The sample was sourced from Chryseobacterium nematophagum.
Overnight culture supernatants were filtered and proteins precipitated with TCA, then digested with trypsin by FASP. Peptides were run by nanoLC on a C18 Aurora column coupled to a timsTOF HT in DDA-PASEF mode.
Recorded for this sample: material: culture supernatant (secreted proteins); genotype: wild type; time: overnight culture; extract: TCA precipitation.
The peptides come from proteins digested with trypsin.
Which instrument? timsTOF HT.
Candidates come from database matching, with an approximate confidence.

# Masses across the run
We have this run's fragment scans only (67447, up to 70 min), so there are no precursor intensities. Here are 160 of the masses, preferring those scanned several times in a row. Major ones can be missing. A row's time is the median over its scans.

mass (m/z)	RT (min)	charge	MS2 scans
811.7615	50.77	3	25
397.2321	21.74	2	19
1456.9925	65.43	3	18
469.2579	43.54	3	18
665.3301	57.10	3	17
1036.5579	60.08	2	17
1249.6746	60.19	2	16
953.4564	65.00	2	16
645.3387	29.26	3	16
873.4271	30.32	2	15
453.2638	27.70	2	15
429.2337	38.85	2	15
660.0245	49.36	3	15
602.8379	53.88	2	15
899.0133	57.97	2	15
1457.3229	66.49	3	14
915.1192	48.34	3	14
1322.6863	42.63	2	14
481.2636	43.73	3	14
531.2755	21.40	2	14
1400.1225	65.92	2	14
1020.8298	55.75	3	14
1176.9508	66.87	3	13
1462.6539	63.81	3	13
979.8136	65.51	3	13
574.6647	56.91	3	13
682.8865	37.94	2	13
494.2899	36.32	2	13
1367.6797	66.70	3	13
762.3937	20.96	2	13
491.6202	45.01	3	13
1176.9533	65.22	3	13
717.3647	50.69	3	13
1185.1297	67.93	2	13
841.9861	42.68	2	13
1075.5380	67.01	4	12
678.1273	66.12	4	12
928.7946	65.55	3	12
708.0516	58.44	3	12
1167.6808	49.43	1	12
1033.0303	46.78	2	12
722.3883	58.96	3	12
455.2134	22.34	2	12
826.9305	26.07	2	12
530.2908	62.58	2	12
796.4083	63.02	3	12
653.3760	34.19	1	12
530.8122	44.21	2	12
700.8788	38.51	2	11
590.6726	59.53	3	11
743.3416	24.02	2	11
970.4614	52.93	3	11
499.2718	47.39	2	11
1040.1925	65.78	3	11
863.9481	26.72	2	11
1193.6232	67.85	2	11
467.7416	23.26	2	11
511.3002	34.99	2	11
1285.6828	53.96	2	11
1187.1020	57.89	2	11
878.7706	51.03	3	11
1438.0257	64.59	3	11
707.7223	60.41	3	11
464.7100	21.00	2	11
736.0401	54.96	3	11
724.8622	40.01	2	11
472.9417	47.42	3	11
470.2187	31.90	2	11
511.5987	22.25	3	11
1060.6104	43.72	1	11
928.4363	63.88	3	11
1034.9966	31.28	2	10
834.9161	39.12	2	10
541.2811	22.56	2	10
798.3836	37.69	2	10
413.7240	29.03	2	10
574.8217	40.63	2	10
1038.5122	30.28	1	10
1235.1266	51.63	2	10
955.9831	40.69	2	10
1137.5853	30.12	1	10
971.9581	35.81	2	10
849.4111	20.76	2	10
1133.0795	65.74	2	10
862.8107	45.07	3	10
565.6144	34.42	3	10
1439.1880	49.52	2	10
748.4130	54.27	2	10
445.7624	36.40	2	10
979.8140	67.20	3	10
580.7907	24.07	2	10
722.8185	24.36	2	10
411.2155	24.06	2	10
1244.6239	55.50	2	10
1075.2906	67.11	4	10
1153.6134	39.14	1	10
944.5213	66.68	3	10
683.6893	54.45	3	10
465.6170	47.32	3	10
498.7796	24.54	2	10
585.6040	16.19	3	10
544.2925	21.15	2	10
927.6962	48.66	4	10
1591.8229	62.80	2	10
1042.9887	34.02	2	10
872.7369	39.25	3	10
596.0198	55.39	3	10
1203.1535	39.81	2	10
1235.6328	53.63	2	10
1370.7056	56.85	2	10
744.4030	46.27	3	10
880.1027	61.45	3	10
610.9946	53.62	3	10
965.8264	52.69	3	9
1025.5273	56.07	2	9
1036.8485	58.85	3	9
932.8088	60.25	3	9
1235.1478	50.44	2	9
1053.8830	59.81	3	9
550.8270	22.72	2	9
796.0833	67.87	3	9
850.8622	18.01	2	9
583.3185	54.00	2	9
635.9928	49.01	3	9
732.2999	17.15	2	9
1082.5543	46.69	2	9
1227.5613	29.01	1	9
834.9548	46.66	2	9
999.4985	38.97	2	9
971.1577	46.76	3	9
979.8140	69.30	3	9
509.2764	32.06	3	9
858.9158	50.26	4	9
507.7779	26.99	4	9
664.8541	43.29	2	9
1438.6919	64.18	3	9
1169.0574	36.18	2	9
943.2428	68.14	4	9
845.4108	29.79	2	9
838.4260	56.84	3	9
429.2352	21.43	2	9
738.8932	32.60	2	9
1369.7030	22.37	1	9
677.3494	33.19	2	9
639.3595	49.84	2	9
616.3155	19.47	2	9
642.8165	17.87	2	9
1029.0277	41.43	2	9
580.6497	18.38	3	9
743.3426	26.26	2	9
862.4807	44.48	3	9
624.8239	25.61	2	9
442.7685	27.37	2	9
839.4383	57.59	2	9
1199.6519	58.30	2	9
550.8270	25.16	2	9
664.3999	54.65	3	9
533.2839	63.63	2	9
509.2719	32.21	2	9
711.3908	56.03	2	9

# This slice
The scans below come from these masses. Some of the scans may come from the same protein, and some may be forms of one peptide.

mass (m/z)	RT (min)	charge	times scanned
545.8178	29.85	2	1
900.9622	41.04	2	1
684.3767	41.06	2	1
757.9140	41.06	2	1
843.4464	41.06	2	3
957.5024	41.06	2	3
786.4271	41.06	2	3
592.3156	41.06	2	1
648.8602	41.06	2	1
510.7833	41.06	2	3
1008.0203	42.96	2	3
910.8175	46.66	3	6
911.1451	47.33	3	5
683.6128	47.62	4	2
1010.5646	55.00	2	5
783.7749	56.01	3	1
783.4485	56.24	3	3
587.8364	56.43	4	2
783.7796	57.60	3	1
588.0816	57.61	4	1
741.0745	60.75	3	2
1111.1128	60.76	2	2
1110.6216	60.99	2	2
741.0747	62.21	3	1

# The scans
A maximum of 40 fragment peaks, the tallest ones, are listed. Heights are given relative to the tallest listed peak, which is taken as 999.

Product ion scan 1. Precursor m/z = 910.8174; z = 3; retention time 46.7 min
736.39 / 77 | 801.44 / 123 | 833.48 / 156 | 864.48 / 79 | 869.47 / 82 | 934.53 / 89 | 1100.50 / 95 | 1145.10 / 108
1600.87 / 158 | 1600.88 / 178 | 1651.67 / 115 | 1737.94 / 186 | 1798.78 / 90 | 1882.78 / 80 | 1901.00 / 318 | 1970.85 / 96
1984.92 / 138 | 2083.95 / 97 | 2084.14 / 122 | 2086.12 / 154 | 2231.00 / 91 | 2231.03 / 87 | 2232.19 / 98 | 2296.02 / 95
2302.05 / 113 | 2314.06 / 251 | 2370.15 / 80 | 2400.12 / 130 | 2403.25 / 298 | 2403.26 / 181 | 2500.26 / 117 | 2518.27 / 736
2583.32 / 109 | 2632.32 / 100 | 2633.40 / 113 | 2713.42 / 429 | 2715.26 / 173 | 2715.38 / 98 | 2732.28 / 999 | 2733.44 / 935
Ranking:
- VIDNGFAIYHGPINQNLKFEN(+0.98)VVK 80%
Matched peaks:
y6	736.39
y7	864.48
y15^2	869.47
y20^2	1145.10
y14	1600.87
y15	1737.94
y16	1901.00
y19	2232.19
y21	2403.25
y22-H2O	2500.26
y22	2518.27

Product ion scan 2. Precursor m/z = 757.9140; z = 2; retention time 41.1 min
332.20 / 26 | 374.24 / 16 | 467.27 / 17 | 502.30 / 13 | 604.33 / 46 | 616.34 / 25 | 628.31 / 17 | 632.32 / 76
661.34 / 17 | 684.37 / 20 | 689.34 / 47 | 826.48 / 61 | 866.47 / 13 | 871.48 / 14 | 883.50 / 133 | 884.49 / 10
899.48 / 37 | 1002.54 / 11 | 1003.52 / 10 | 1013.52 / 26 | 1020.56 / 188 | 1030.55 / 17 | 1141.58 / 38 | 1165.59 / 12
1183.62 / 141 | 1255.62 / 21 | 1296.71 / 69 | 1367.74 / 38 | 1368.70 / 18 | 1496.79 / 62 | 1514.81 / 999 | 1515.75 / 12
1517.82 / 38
Ranking:
- FAIYHGPINQNLK 99%
Matched peaks:
b3	332.20
y3	374.24
y4	502.30
a5	604.33
y5	616.34
b11^2	628.31
b5	632.32
a6	661.34
y12^2	684.37
b6	689.34
y7	826.48
y8-NH3	866.47
a8	871.48
y8	883.50
b8	899.48
b9	1013.52
y9	1020.56
b10	1141.58
y10	1183.62
b11	1255.62
y11	1296.71
y12	1367.74
b12	1368.70
precursor	1514.81

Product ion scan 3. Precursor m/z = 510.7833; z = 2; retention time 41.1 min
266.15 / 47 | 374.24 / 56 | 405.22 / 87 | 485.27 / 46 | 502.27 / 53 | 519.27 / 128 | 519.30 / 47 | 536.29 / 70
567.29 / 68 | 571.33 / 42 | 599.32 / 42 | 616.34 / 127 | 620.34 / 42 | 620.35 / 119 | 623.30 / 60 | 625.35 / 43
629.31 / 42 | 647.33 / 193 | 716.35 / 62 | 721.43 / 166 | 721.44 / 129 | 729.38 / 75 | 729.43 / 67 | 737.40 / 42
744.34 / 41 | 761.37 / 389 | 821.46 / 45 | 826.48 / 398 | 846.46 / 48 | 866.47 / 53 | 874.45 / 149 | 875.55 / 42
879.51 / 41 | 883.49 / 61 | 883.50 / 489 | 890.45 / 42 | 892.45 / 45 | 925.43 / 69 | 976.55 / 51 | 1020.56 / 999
Relative to scan 2, the neutral mass is about 494.26 Da lighter. Recurring here: that scan's y3, y5, y7 and y8. Shifted by that mass: that scan's b8 to 405.22 (b4 here), b9 to 519.27 (b5 here), b10 to 647.33 (b6 here), b11 to 761.37 (b7 here), b12 to 874.45 (b8 here).
Ranking:
- HGPINQNLK 99%
Matched peaks:
y3	374.24
b4	405.22
y4-NH3	485.27
precursor-NH3^2	502.27
b5	519.27
y5-NH3	599.32
y5	616.34
b6-H2O	629.31
b6	647.33
y6	729.43
b7-NH3	744.34
b7	761.37
y7	826.48
a8	846.46
y8-NH3	866.47
b8	874.45
y8	883.50
precursor	1020.56

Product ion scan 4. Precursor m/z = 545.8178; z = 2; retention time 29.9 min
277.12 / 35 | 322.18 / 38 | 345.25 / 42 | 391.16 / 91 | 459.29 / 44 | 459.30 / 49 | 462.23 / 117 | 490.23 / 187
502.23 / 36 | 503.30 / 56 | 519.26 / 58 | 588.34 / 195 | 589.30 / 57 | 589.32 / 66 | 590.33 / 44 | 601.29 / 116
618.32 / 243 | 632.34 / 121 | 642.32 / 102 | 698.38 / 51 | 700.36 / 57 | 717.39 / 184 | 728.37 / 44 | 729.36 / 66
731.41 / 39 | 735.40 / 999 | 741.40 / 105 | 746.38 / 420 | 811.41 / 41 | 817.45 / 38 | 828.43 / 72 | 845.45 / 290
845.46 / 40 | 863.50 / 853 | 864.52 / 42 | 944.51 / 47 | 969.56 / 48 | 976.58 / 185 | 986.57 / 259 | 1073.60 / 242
Ranking:
- NLKFENVVK 99%
Matched peaks:
int(FE)	277.12
y3	345.25
int(FEN)	391.16
y4	459.29
int(FENV)	490.23
b4	503.30
y5	588.34
b5	632.34
y6-H2O	717.39
b6-H2O	728.37
b6-NH3	729.36
y6	735.40
b6	746.38
a7	817.45
b7-NH3	828.43
b7	845.45
y7	863.50
b8	944.51
y8	976.58

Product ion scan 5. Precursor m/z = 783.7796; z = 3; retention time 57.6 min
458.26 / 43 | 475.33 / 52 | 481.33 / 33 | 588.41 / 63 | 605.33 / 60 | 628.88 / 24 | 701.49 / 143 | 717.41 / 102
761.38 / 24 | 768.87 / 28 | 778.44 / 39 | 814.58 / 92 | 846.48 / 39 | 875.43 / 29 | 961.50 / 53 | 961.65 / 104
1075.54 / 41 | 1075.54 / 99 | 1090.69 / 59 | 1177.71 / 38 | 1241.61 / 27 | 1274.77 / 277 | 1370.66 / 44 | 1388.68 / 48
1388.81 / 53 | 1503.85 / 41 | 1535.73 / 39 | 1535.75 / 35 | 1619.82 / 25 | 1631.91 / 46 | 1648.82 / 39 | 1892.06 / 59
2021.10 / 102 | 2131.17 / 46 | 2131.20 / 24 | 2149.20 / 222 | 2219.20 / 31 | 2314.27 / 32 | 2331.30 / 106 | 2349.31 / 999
Ranking:
- SIKEFLQN(+0.98)NPSEFILLSIKK 98%
Matched peaks:
b4	458.26
y4	475.33
y8^2	481.33
y5	588.41
b5	605.33
y11-H2O^2	628.88
y6	701.49
y7	814.58
b7	846.48
b8	961.50
y8	961.65
b9	1075.54
y9	1090.69
y10	1177.71
b11-H2O	1241.61
y11	1274.77
b12-H2O	1370.66
b12	1388.68
y12	1388.81
y13	1503.85
b13	1535.73
y14	1631.91
b14	1648.82
y16	1892.06
y17	2021.10
y18-H2O	2131.17
y18	2149.20
precursor	2349.31

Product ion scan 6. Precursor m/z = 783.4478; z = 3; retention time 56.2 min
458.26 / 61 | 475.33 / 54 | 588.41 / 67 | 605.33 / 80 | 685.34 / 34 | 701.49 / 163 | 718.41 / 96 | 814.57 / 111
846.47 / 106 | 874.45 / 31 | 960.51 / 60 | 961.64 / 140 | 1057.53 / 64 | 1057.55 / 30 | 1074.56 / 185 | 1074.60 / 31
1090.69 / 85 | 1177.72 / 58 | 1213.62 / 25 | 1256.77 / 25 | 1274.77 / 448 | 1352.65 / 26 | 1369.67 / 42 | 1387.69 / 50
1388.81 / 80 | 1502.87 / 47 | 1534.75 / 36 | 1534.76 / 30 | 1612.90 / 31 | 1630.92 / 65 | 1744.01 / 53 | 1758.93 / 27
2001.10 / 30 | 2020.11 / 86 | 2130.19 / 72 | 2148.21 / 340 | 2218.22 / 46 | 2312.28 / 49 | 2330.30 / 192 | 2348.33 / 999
Against scan 5, this peptide measures about 1.00 Da lighter. Shared peaks include scan 5's y5, y6, y7, y8, y9, y10, y11 and y12. Shifted by that mass: scan 5's b8 to 960.51, b9 to 1074.56, b12 to 1387.69, b13 to 1534.75, y13 to 1502.87.
Ranking:
- SIKEFLQNNPSEFILLSIKK 99%
Matched peaks:
b4	458.26
y4	475.33
y5	588.41
b5	605.33
b12-H2O^2	685.34
y6	701.49
b6	718.41
y7	814.57
b7	846.47
b8	960.51
y8	961.64
b9-NH3	1057.53
b9	1074.56
y18^2	1074.60
y9	1090.69
y10	1177.72
y11-H2O	1256.77
y11	1274.77
b12-H2O	1369.67
b12	1387.69
y12	1388.81
y13	1502.87
b13	1534.75
y14-H2O	1612.90
y14	1630.92
y15	1744.01
y17	2020.11
y18-H2O	2130.19
y18	2148.21
precursor	2348.33

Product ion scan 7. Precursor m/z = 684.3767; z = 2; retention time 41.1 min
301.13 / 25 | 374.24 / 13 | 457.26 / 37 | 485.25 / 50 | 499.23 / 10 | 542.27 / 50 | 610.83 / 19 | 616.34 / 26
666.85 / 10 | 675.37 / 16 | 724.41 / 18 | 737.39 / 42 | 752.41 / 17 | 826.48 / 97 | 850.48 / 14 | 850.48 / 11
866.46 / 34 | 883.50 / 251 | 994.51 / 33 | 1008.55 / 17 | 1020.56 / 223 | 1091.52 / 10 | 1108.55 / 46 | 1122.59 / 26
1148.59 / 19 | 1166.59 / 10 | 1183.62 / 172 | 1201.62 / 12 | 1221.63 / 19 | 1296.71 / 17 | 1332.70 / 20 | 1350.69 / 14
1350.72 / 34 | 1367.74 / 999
Relative to scan 2, this peptide measures about 147.07 Da lighter. Recurring here: that scan's y3, y5, y7, y8, y9, y10 and y11. Shifted by that mass: scan 2's b5 to 485.25 (b4 here), b6 to 542.27 (b5 here), b8 to 752.41 (b7 here), b9 to 866.46 (b8 here), b10 to 994.51 (b9 here).
Ranking:
- AIYHGPINQNLK 99%
Matched peaks:
int(YH)	301.13
y3	374.24
a4	457.26
b4	485.25
b5	542.27
y5	616.34
precursor-H2O^2	675.37
a7	724.41
b7	752.41
y7	826.48
b8	866.46
y8	883.50
b9	994.51
y9	1020.56
b10-NH3	1091.52
b10	1108.55
y10-NH3	1166.59
y10	1183.62
b11	1221.63
y11	1296.71
precursor	1367.74

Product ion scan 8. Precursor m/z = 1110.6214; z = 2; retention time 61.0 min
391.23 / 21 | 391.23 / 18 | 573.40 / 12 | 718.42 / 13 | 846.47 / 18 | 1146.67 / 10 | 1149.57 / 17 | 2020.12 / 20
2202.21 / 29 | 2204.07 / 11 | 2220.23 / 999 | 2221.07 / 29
Relative to scan 6, this peptide measures about 128.09 Da lighter. Recurring here: that scan's b6 and b7. Shifted by that mass: scan 6's y6 to 573.40 (y5 here), y11 to 1146.67 (y10 here), y18 to 2020.12 (y17 here).
Ranking:
- SIKEFLQNNPSEFILLSIK 90%
Matched peaks:
y5	573.40
b6	718.42
b7	846.47
y10	1146.67
y17	2020.12
precursor	2220.23

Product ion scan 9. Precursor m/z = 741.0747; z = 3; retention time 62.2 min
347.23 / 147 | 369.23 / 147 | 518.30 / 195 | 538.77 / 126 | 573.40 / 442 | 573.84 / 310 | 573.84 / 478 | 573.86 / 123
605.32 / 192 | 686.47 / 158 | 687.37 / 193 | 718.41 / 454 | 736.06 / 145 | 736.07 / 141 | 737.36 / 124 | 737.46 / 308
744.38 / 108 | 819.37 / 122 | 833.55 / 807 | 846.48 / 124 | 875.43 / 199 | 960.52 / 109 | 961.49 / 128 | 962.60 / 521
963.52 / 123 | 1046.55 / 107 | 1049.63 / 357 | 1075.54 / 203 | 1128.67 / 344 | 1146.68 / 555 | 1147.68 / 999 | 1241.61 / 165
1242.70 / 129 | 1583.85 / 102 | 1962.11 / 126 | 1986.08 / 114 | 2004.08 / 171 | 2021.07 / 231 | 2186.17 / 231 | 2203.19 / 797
Compared with scan 8, the neutral mass is about 0.97 Da heavier. Shared peaks include scan 8's b6, b7, y5 and y10. Shifted by that mass: scan 8's y17 to 2021.07.
Ranking:
- SIKEFLQNN(+0.98)PSEFILLSIK 65%
- SIKEFLQN(+0.98)NPSEFILLSIK 30%
The site of the modification is ambiguous.
Matched peaks (best match):
y3	347.23
int(IKEF)	518.30
y5	573.40
y10^2	573.84
b5	605.32
y6	686.47
int(PSEFIL)	687.37
b6	718.41
y7	833.55
b7	846.48
b8	960.52
y8	962.60
y9	1049.63
b9	1075.54
y10-H2O	1128.67
y10	1146.68
b11-H2O	1241.61
y17-NH3	2004.08
y17	2021.07

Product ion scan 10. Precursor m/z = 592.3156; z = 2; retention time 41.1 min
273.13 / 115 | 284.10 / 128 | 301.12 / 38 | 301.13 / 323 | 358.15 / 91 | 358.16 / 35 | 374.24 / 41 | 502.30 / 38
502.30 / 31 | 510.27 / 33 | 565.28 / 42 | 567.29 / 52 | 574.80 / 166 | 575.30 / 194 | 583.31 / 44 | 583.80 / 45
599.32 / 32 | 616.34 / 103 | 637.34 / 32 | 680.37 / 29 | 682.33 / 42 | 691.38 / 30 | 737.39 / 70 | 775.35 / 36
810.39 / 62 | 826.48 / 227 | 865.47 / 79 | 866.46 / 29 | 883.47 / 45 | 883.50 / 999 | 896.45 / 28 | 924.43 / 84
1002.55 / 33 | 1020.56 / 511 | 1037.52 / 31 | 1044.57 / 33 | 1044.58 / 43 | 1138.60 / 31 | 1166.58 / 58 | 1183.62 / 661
Against scan 3, this peptide measures about 163.06 Da heavier. Shared peaks include scan 3's y3, y5, y7 and y8. Shifted by that mass: scan 3's b5 to 682.33 (b6 here), b6 to 810.39 (b7 here), b7 to 924.43 (b8 here), b8 to 1037.52 (b9 here).
Ranking:
- YHGPINQNLK 99%
Matched peaks:
a2	273.13
b2	301.13
b3	358.15
y3	374.24
y4	502.30
int(PINQN)	567.29
precursor-H2O^2	583.31
precursor-NH3^2	583.80
y5-NH3	599.32
y5	616.34
int(PINQNL)	680.37
b6	682.33
b7	810.39
y7	826.48
y8	883.50
b8	924.43
y9	1020.56
b9	1037.52
precursor	1183.62

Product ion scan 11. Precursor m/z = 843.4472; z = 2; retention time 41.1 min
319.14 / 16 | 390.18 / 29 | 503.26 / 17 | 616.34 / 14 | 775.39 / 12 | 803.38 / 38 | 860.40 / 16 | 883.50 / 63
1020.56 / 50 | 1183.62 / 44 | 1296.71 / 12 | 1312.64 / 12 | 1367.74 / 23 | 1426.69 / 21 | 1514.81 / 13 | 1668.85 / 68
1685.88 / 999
Against scan 2, the neutral mass is about 171.07 Da heavier. Recurring here: that scan's y5, y8, y9, y10, y11 and y12. Moved by the same mass: scan 2's b3 to 503.26 (b5 here), b5 to 803.38 (b7 here), b6 to 860.40 (b8 here), b10 to 1312.64 (b12 here), b11 to 1426.69 (b13 here).
Ranking:
- NGFAIYHGPINQNLK 99%
Matched peaks:
b3	319.14
b4	390.18
b5	503.26
y5	616.34
a7	775.39
b7	803.38
b8	860.40
y8	883.50
y9	1020.56
y10	1183.62
y11	1296.71
b12	1312.64
y12	1367.74
b13	1426.69
y13	1514.81
precursor	1685.88

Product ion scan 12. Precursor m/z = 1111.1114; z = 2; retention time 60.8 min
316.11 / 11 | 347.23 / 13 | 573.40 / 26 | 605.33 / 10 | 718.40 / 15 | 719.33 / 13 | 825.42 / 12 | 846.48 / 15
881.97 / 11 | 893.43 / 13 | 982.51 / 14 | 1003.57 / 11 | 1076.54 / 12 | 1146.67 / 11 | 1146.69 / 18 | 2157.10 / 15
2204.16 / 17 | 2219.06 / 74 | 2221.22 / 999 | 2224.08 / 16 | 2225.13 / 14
Compared with scan 8, this peptide measures about 0.98 Da heavier. Shared peaks include scan 8's b6, b7, y5 and y10.
Ranking:
- SIKEFLQN(+0.98)NPSEFILLSIK 50%
- SIKEFLQNNPSEFILLSIK isolated at M+1 15%
- SIKEFLQNN(+0.98)PSEFILLSIK 10%
- SIKEFLQ(+0.98)NNPSEFILLSIK 10%
Matched peaks (best match):
y3	347.23
y5	573.40
b5	605.33
b6	718.40
b7	846.48
y10	1146.67
precursor	2221.22

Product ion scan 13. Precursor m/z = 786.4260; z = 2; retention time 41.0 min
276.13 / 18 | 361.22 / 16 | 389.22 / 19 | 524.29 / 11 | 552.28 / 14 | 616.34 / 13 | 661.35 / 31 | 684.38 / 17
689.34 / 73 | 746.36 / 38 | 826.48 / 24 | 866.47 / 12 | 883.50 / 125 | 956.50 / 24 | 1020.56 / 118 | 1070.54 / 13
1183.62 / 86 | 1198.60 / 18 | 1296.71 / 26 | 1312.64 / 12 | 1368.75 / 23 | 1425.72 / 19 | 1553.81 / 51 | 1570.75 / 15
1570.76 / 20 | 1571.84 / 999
Relative to scan 2, the neutral mass is about 57.02 Da heavier. Shared peaks include scan 2's y5, y7, y8, y9, y10, y11 and y12^2. Shifted by that mass: scan 2's b3 to 389.22 (b4 here), b5 to 689.34 (b6 here), b6 to 746.36 (b7 here), b8 to 956.50 (b9 here), b9 to 1070.54 (b10 here).
Ranking:
- GFAIYHGPINQNLK 99%
Matched peaks:
b3	276.13
a4	361.22
b4	389.22
a5	524.29
b5	552.28
y5	616.34
a6	661.35
y12^2	684.38
b6	689.34
b7	746.36
y7	826.48
y8-NH3	866.47
y8	883.50
b9	956.50
y9	1020.56
b10	1070.54
y10	1183.62
b11	1198.60
y11	1296.71
b12	1312.64
b13	1425.72
precursor	1571.84

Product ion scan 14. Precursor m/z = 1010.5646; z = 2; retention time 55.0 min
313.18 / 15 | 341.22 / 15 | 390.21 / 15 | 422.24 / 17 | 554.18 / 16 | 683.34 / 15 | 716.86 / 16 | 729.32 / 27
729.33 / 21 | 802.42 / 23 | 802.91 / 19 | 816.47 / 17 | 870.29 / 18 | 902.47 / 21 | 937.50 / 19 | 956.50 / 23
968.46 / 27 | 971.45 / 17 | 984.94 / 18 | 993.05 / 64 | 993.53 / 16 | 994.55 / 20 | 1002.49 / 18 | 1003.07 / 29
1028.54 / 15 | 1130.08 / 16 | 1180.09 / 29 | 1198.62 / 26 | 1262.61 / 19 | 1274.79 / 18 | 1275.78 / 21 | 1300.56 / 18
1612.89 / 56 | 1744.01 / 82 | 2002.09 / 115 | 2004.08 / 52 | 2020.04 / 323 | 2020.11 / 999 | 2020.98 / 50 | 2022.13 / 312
Ranking:
- EFLQNNPSEFILLSIKK 60%
Matched peaks:
b6-NH3	729.32
b16^2	937.50
y11	1274.79
y14-H2O	1612.89
y15	1744.01
precursor	2020.11

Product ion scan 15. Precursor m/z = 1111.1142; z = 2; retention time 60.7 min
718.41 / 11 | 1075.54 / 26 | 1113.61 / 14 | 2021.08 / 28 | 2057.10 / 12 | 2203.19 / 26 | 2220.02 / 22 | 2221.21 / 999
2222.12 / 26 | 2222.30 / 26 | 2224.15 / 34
Ranking:
- SIKEFLQ(+0.98)NNPSEFILLSIK 35%
- SIKEFLQN(+0.98)NPSEFILLSIK 20%
The site of the modification is ambiguous.
Matched peaks (best match):
b6	718.41
b9	1075.54
y17	2021.08
b18-H2O	2057.10
precursor	2221.21

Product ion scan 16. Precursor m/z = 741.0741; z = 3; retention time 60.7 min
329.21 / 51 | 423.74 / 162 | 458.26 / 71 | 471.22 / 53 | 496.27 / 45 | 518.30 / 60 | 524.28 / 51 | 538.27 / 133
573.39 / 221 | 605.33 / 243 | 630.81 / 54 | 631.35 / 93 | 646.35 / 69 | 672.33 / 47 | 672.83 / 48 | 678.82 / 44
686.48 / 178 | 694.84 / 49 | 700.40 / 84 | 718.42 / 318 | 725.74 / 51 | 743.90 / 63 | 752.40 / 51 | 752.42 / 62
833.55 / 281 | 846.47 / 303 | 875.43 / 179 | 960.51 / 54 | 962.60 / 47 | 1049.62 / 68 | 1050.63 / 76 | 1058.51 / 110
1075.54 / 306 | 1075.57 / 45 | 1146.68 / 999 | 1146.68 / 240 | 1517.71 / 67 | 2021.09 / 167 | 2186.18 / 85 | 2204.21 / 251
Relative to scan 8, this peptide measures about 0.97 Da heavier. Shared peaks include that scan's b6, b7, y5 and y10. Shifted by that mass: that scan's y17 to 2021.09.
Ranking:
- SIKEFLQNN(+0.98)PSEFILLSIK 99%
Matched peaks:
b3	329.21
b7^2	423.74
b4	458.26
int(LQNN(+0.98))	471.22
int(IKEF)	518.30
b9^2	538.27
y5	573.39
b5	605.33
y11^2	631.35
y6	686.48
b12^2	694.84
b6-H2O	700.40
b6	718.42
y13-NH3^2	743.90
y13^2	752.40
y7	833.55
b7	846.47
b8	960.51
y8	962.60
y9	1049.62
y9 M+1	1050.63
b9-NH3	1058.51
b9	1075.54
y10	1146.68
b13-H2O	1517.71
y17	2021.09

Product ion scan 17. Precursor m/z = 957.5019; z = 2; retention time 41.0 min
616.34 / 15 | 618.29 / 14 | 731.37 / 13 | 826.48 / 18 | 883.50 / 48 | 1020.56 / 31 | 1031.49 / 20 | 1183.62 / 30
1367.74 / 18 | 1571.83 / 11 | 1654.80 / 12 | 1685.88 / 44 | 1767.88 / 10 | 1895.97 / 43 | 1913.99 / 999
Against scan 11, this peptide measures about 228.11 Da heavier. Shared peaks include that scan's y5, y8, y9, y10 and y12. Shifted by that mass: scan 11's b4 to 618.29 (b6 here), b5 to 731.37 (b7 here), b7 to 1031.49 (b9 here), b13 to 1654.80 (b15 here).
Ranking:
- IDNGFAIYHGPINQNLK 99%
Matched peaks:
y5	616.34
b6	618.29
b7	731.37
y7	826.48
y8	883.50
y9	1020.56
b9	1031.49
y10	1183.62
y12	1367.74
y14	1571.83
b15	1654.80
y15	1685.88
b16	1767.88
precursor	1913.99

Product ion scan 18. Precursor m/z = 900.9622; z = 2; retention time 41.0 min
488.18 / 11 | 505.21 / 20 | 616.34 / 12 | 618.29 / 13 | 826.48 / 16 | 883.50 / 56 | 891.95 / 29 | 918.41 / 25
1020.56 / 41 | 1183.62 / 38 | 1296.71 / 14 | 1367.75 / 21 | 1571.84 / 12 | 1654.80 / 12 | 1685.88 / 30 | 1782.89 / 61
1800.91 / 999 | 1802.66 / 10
Against scan 17, the neutral mass is about 113.08 Da lighter. Recurring here: that scan's y5, y7, y8, y9, y10, y12, y14 and y15. Moved by the same mass: that scan's b6 to 505.21 (b5 here), b7 to 618.29 (b6 here), b9 to 918.41 (b8 here), b16 to 1654.80 (b15 here).
Ranking:
- DNGFAIYHGPINQNLK 99%
Matched peaks:
b5-NH3	488.18
b5	505.21
y5	616.34
b6	618.29
y7	826.48
y8	883.50
precursor-H2O^2	891.95
b8	918.41
y9	1020.56
y10	1183.62
y11	1296.71
y12	1367.75
y14	1571.84
b15	1654.80
y15	1685.88
precursor	1800.91

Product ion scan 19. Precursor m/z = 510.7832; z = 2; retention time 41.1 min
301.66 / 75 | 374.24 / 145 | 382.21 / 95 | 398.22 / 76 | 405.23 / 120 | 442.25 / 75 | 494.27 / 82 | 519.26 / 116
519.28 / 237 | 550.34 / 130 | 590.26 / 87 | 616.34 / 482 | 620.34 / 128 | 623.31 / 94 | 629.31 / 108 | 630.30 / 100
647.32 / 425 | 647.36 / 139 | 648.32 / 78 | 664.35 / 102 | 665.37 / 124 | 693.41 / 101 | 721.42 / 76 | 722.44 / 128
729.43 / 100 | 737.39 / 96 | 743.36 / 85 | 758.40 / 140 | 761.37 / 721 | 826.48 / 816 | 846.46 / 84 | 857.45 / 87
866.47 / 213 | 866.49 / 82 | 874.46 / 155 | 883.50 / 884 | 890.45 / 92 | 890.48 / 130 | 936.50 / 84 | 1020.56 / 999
Same precursor as scan 3 and at about the same time. Shared peaks include that scan's b6, b7, b8, y3, y5, y6, y7 and y8.
Ranking:
- HGPINQNLK 99%
Matched peaks:
y3	374.24
int(GPIN)	382.21
b4	405.23
y8^2	442.25
b5	519.28
y5	616.34
b6-H2O	629.31
b6-NH3	630.30
b6	647.32
y6	729.43
b7-H2O	743.36
b7	761.37
y7	826.48
a8	846.46
y8-NH3	866.47
b8	874.46
y8	883.50
precursor	1020.56

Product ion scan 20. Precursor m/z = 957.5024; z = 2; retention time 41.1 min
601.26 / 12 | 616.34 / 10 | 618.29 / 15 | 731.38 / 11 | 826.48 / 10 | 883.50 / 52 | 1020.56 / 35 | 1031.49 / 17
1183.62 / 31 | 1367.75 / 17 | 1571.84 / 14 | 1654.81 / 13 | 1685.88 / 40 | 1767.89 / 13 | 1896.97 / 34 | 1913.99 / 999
Same precursor as scan 17 and at about the same time. Shared peaks include scan 17's y5, y7, y8, y9, y10, y12, y14 and y15.
Ranking:
- IDNGFAIYHGPINQNLK 99%
Matched peaks:
b6-NH3	601.26
y5	616.34
b6	618.29
b7	731.38
y7	826.48
y8	883.50
y9	1020.56
b9	1031.49
y10	1183.62
y12	1367.75
y14	1571.84
b15	1654.81
y15	1685.88
b16	1767.89
precursor	1913.99

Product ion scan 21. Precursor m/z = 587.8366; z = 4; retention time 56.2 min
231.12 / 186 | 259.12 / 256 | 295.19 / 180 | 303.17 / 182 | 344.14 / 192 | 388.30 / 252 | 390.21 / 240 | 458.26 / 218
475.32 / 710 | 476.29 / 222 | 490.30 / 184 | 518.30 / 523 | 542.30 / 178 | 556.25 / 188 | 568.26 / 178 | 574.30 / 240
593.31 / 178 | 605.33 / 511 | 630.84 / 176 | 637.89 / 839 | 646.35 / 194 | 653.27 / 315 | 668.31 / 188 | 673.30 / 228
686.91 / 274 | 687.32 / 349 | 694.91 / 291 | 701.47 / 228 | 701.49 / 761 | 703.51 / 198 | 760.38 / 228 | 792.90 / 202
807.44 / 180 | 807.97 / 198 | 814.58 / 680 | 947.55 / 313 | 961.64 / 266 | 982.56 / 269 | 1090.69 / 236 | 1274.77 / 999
Same neutral mass as scan 6, at another charge and at about the same time. Shared peaks include that scan's b4, b5, y4, y6, y7, y8, y9 and y11.
Ranking:
- SIKEFLQNNPSEFILLSIKK 99%
Matched peaks:
b5^2	303.17
y3	388.30
int(EFL)	390.21
b4	458.26
y4	475.32
int(IKEF)	518.30
b5	605.33
y11^2	637.89
y12^2	694.91
y6	701.49
y14-NH3^2	807.44
y7	814.58
y8	961.64
y9	1090.69
y11	1274.77

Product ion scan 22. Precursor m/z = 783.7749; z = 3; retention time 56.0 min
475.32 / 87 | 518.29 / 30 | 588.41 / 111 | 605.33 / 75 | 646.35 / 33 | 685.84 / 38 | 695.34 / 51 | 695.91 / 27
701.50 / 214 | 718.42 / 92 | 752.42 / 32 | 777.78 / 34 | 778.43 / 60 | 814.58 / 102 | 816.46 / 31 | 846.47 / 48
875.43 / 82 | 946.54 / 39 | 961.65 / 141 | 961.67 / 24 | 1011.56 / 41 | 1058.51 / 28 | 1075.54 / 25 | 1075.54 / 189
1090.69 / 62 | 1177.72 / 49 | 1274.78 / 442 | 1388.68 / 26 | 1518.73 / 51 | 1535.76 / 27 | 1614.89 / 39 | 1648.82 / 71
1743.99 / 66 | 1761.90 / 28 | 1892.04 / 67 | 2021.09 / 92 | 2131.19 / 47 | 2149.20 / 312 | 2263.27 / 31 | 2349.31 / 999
Same precursor as scan 5, but 2 min earlier. A modification may sit on another residue here, which would move the fragments between the two sites. Recurring here: scan 5's y7, y8, y9, y10, y11, y16, y17 and y18.
Ranking:
- SIKEFLQNN(+0.98)PSEFILLSIKK 80%
- SIKEFLQN(+0.98)NPSEFILLSIKK 15%
The site of the modification is ambiguous.
Matched peaks (best match):
y4	475.32
y5	588.41
b5	605.33
b12-H2O^2	685.84
y6	701.50
b6	718.42
y13^2	752.42
precursor-H2O^3	777.78
y7	814.58
y14^2	816.46
b7	846.47
y16^2	946.54
y8	961.65
b9-NH3	1058.51
b9	1075.54
y9	1090.69
y10	1177.72
y11	1274.78
b12	1388.68
b13-NH3	1518.73
b13	1535.76
y14-NH3	1614.89
b14	1648.82
b15	1761.90
y16	1892.04
y17	2021.09
y18-H2O	2131.19
y18	2149.20
precursor	2349.31

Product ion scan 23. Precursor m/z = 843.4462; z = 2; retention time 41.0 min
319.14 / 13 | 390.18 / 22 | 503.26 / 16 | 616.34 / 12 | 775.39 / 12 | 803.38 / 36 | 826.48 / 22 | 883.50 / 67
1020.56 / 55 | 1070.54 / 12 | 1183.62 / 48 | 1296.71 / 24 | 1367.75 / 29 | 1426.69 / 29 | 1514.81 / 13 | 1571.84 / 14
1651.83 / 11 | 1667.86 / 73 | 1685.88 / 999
Same precursor as scan 11 and at about the same time. Recurring here: that scan's b13, y5, y8, y9, y10, y11, y12 and y13.
Ranking:
- NGFAIYHGPINQNLK 99%
Matched peaks:
b3	319.14
b4	390.18
b5	503.26
y5	616.34
a7	775.39
b7	803.38
y7	826.48
y8	883.50
y9	1020.56
b10	1070.54
y10	1183.62
y11	1296.71
y12	1367.75
b13	1426.69
y13	1514.81
y14	1571.84
precursor	1685.88

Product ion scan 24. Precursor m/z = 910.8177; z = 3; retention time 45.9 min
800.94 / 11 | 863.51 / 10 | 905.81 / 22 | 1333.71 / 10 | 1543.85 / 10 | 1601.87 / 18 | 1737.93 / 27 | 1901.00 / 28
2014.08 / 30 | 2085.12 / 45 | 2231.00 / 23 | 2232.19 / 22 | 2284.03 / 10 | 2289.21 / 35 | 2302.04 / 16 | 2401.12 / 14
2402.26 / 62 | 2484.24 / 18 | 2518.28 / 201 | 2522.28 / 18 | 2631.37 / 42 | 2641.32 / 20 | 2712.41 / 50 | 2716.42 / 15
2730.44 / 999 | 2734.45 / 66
Ranking:
- VIDNGFAIYHGPINQ(+0.98)NLKFENVVK 40%
- VIDNGFAIYHGPIN(+0.98)QNLKFENVVK 30%
- VIDNGFAIYHGPINQN(+0.98)LKFENVVK 30%
The site of the modification is ambiguous.
Matched peaks (best match):
y14^2	800.94
y7	863.51
y11	1333.71
y13	1543.85
y15	1737.93
y16	1901.00
y17	2014.08
y18	2085.12
y19	2232.19
y20	2289.21
y22	2518.28
y23	2631.37
precursor	2730.44

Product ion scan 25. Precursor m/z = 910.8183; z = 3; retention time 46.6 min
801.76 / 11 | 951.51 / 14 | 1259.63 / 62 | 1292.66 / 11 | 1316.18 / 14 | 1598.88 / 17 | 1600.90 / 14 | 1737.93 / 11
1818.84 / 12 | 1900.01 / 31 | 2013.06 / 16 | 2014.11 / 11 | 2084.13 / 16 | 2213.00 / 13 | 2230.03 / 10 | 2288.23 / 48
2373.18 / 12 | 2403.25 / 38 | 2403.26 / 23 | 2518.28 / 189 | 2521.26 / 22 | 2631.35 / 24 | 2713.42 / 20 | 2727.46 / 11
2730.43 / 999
Ranking:
- VIDN(+0.98)GFAIYHGPINQNLKFENVVK 75%
Matched peaks:
y22^2	1259.63
b23^2	1292.66
y23^2	1316.18
y16	1900.01
y18	2084.13
y20	2288.23
y21	2403.25
y22	2518.28
y23	2631.35
precursor	2730.43

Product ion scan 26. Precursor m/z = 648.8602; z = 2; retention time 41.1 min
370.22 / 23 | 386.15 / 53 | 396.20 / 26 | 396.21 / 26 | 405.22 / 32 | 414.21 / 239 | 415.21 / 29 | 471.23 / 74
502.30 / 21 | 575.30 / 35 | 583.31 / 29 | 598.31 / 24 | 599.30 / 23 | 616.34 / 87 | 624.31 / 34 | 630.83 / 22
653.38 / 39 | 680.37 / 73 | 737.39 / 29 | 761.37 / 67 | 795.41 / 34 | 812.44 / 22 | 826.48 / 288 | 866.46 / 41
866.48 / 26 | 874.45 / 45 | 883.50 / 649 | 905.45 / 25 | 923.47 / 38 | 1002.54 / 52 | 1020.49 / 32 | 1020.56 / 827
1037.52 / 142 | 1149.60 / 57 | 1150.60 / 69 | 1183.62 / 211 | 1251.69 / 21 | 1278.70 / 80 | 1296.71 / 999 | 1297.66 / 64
Against scan 7, the neutral mass is about 71.03 Da lighter. The peaks in common include scan 7's y5, y7, y8, y9 and y10. Moved by the same mass: that scan's b4 to 414.21 (b3 here), b5 to 471.23 (b4 here), b8 to 795.41 (b7 here), b9 to 923.47 (b8 here), b10 to 1037.52 (b9 here).
Ranking:
- IYHGPINQNLK 99%
Matched peaks:
b3-H2O	396.20
y7-NH3^2	405.22
b3	414.21
b4	471.23
y4	502.30
y5	616.34
int(PINQNL)	680.37
b7	795.41
y7	826.48
y8-NH3	866.48
y8	883.50
b8	923.47
b9-NH3	1020.49
y9	1020.56
b9	1037.52
b10	1150.60
y10	1183.62
precursor	1296.71

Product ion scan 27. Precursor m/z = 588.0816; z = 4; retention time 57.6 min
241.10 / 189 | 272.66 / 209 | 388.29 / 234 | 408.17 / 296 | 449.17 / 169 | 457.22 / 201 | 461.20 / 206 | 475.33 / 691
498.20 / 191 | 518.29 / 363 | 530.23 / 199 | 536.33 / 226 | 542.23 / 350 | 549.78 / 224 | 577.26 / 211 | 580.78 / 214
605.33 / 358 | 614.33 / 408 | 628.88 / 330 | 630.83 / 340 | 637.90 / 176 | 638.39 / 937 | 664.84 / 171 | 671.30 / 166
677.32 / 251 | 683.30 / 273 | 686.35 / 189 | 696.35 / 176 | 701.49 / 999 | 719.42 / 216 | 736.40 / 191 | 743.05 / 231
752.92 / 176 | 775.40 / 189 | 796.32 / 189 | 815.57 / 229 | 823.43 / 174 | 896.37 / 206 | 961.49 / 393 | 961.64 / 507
Ranking:
- SIKEFLQN(+0.98)NPSEFILLSIKK 45%
- SIKEFLQ(+0.98)NNPSEFILLSIKK 30%
- SIKEFLQNN(+0.98)PSEFILLSIKK 5%
The site of the modification is ambiguous.
Matched peaks (best match):
y3	388.29
y4	475.33
int(IKEF)	518.29
b5	605.33
y11-H2O^2	628.88
y11^2	637.90
y6	701.49
b8	961.49
y8	961.64

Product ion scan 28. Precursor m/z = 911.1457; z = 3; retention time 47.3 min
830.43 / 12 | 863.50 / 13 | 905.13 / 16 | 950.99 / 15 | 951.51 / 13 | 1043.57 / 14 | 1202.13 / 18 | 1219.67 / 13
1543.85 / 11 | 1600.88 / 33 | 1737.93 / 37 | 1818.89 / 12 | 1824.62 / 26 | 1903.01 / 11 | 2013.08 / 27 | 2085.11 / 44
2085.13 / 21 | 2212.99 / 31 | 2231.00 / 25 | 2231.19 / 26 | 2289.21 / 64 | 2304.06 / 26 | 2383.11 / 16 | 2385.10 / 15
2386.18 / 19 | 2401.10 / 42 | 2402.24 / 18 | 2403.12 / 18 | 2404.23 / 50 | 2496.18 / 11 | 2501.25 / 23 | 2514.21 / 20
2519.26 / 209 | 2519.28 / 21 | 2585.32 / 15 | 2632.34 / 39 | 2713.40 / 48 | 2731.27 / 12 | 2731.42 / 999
Ranking:
- VIDN(+0.98)GFAIYHGPINQ(+0.98)NLKFENVVK 35%
- VIDNGFAIYHGPINQ(+0.98)NLKFENVVK isolated at M+1 30%
- VIDN(+0.98)GFAIYHGPINQN(+0.98)LKFENVVK 25%
Matched peaks (best match):
y7	863.50
precursor-H2O^3	905.13
y16^2	950.99
y10	1219.67
y13	1543.85
y14	1600.88
y15	1737.93
y18	2085.11
y20	2289.21
y21	2404.23
y22-H2O	2501.25
y22	2519.26
b23	2585.32
y23	2632.34
precursor	2731.42

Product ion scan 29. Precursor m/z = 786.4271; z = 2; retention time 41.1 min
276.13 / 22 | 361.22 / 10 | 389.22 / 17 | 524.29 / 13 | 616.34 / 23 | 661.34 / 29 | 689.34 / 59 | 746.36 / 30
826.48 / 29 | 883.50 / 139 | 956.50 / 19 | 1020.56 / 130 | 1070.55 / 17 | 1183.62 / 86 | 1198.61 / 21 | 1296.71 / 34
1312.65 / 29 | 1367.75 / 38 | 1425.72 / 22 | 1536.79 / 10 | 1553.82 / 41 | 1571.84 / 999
The same precursor as scan 13 and at about the same time. Recurring here: that scan's b12, b13, y5, y7, y8, y9, y10 and y11.
Ranking:
- GFAIYHGPINQNLK 99%
Matched peaks:
b3	276.13
a4	361.22
b4	389.22
y5	616.34
a6	661.34
b6	689.34
b7	746.36
y7	826.48
y8	883.50
b9	956.50
y9	1020.56
b10	1070.55
y10	1183.62
b11	1198.61
y11	1296.71
b12	1312.65
y12	1367.75
b13	1425.72
precursor	1571.84

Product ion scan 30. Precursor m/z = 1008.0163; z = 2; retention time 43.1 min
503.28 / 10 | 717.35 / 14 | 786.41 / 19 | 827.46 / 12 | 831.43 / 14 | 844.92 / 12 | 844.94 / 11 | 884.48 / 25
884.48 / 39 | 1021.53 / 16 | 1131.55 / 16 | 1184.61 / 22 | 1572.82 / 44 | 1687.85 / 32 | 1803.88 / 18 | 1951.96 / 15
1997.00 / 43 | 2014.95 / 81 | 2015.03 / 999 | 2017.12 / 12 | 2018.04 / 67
Ranking:
- VIDN(+0.98)GFAIYHGPINQ(+0.98)NLK 50%
- VIDN(+0.98)GFAIYHGPINQN(+0.98)LK 30%
- VIDN(+0.98)GFAIYHGPIN(+0.98)QNLK 5%
The site of the modification is ambiguous.
Matched peaks (best match):
y4	503.28
y7	827.46
b8	831.43
y8	884.48
y9	1021.53
b10	1131.55
y10	1184.61
y14	1572.82
y15	1687.85
precursor	2015.03

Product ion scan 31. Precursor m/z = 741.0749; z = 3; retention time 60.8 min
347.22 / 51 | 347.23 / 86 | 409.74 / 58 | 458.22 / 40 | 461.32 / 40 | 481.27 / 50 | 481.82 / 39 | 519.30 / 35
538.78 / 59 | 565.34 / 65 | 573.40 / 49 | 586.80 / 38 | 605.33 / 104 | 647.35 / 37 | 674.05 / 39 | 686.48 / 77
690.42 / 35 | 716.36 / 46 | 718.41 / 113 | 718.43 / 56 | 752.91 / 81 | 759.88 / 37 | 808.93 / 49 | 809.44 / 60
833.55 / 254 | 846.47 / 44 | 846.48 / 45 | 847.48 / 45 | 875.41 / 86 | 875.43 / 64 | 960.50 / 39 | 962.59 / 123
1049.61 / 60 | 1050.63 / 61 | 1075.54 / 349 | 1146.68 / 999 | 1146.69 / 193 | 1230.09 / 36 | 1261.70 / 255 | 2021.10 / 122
Same precursor as scan 16 and at about the same time. Shared peaks include that scan's b9, y5, y6, y7, y8, y9, y10 and y17.
Ranking:
- SIKEFLQNN(+0.98)PSEFILLSIK 98%
Matched peaks:
y3	347.23
y10-NH3^2	565.34
y5	573.40
b10^2	586.80
b5	605.33
y6	686.48
a6	690.42
b6	718.41
y7	833.55
b7	846.47
b7 M+1	847.48
b8	960.50
y8	962.59
y9	1049.61
b9	1075.54
y10	1146.68
y11	1261.70
y17	2021.10

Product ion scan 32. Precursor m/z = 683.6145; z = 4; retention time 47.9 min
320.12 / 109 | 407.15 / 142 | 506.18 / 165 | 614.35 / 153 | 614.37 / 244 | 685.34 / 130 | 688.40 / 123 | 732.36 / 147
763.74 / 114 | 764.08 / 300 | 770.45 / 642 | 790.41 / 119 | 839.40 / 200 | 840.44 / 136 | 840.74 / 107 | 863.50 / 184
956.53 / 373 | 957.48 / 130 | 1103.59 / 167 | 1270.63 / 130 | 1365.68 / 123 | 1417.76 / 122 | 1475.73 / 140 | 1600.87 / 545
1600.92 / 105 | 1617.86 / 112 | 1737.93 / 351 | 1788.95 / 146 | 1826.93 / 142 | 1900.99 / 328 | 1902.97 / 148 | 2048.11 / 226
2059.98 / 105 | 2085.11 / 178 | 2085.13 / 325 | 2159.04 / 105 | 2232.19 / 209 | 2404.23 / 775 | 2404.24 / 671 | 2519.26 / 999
Ranking:
- VIDNGFAIYHGPIN(+0.98)QNLKFENVVK isolated at M+1 20%
- VIDN(+0.98)GFAIYHGPINQNLKFENVVK isolated at M+1 10%
- VIDN(+0.98)GFAIYHGPINQ(+0.98)NLKFENVVK 10%
- VIDN(+0.98)GFAIYHGPIN(+0.98)QNLKFENVVK 5%
Matched peaks (best match):
y20^3	763.74
y20^3 M+1	764.08
y7	863.50
y14	1600.87
y15	1737.93
y16	1900.99
y18	2085.11
y19	2232.19

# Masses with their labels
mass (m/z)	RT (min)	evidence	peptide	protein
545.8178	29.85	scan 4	NLKFENVVK	1-phosphatidylinositol phosphodiesterase (A0A3M7LGE2)
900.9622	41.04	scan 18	DNGFAIYHGPINQNLK	1-phosphatidylinositol phosphodiesterase (A0A3M7LGE2)
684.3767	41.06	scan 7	AIYHGPINQNLK	1-phosphatidylinositol phosphodiesterase (A0A3M7LGE2)
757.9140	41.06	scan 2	FAIYHGPINQNLK	1-phosphatidylinositol phosphodiesterase (A0A3M7LGE2)
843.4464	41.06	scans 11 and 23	NGFAIYHGPINQNLK	1-phosphatidylinositol phosphodiesterase (A0A3M7LGE2)
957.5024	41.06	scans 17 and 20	IDNGFAIYHGPINQNLK	1-phosphatidylinositol phosphodiesterase (A0A3M7LGE2)
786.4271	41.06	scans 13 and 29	GFAIYHGPINQNLK	1-phosphatidylinositol phosphodiesterase (A0A3M7LGE2)
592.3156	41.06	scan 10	YHGPINQNLK	1-phosphatidylinositol phosphodiesterase (A0A3M7LGE2)
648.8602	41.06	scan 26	IYHGPINQNLK	1-phosphatidylinositol phosphodiesterase (A0A3M7LGE2)
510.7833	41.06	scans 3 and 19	HGPINQNLK	1-phosphatidylinositol phosphodiesterase (A0A3M7LGE2)
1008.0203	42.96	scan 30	VIDN(+0.98)GFAIYHGPINQ(+0.98)NLK (site uncertain)	1-phosphatidylinositol phosphodiesterase (A0A3M7LGE2)
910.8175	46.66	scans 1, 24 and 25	VIDNGFAIYHGPINQNLKFEN(+0.98)VVK (uncertain)	1-phosphatidylinositol phosphodiesterase (A0A3M7LGE2), if the peptide is right
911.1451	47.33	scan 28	VIDN(+0.98)GFAIYHGPINQ(+0.98)NLKFENVVK (modification uncertain)	1-phosphatidylinositol phosphodiesterase (A0A3M7LGE2)
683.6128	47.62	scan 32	VIDNGFAIYHGPIN(+0.98)QNLKFENVVK isolated at M+1 (only a guess)	1-phosphatidylinositol phosphodiesterase (A0A3M7LGE2), if the peptide is right
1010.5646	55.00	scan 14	EFLQNNPSEFILLSIKK (uncertain)	1-phosphatidylinositol phosphodiesterase (A0A3M7LGE2), if the peptide is right
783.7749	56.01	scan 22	SIKEFLQNN(+0.98)PSEFILLSIKK (site uncertain)	1-phosphatidylinositol phosphodiesterase (A0A3M7LGE2)
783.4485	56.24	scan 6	SIKEFLQNNPSEFILLSIKK	1-phosphatidylinositol phosphodiesterase (A0A3M7LGE2)
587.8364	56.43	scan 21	SIKEFLQNNPSEFILLSIKK	1-phosphatidylinositol phosphodiesterase (A0A3M7LGE2)
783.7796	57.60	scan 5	SIKEFLQN(+0.98)NPSEFILLSIKK	1-phosphatidylinositol phosphodiesterase (A0A3M7LGE2)
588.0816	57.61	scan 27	SIKEFLQN(+0.98)NPSEFILLSIKK (site uncertain)	1-phosphatidylinositol phosphodiesterase (A0A3M7LGE2)
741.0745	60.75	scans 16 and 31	SIKEFLQNN(+0.98)PSEFILLSIK	1-phosphatidylinositol phosphodiesterase (A0A3M7LGE2)
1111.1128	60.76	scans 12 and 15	SIKEFLQN(+0.98)NPSEFILLSIK (modification uncertain)	1-phosphatidylinositol phosphodiesterase (A0A3M7LGE2)
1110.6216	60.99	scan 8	SIKEFLQNNPSEFILLSIK	1-phosphatidylinositol phosphodiesterase (A0A3M7LGE2)
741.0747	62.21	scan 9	SIKEFLQNN(+0.98)PSEFILLSIK (site uncertain)	1-phosphatidylinositol phosphodiesterase (A0A3M7LGE2)

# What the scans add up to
- Scans 2, 3, 4, 5, 6, 7, 8, 9, 10, 11, 12, 13, 16, 17, 18, 19, 20, 21, 22, 23, 24, 26, 27, 28, 29, 30 and 31: 14 peptides of 1-phosphatidylinositol phosphodiesterase (D1632_04085, A0A3M7LGE2). These scans cover residues 110-153 of its 331 residues. Scans 1, 14, 15, 25 and 32 may belong here too.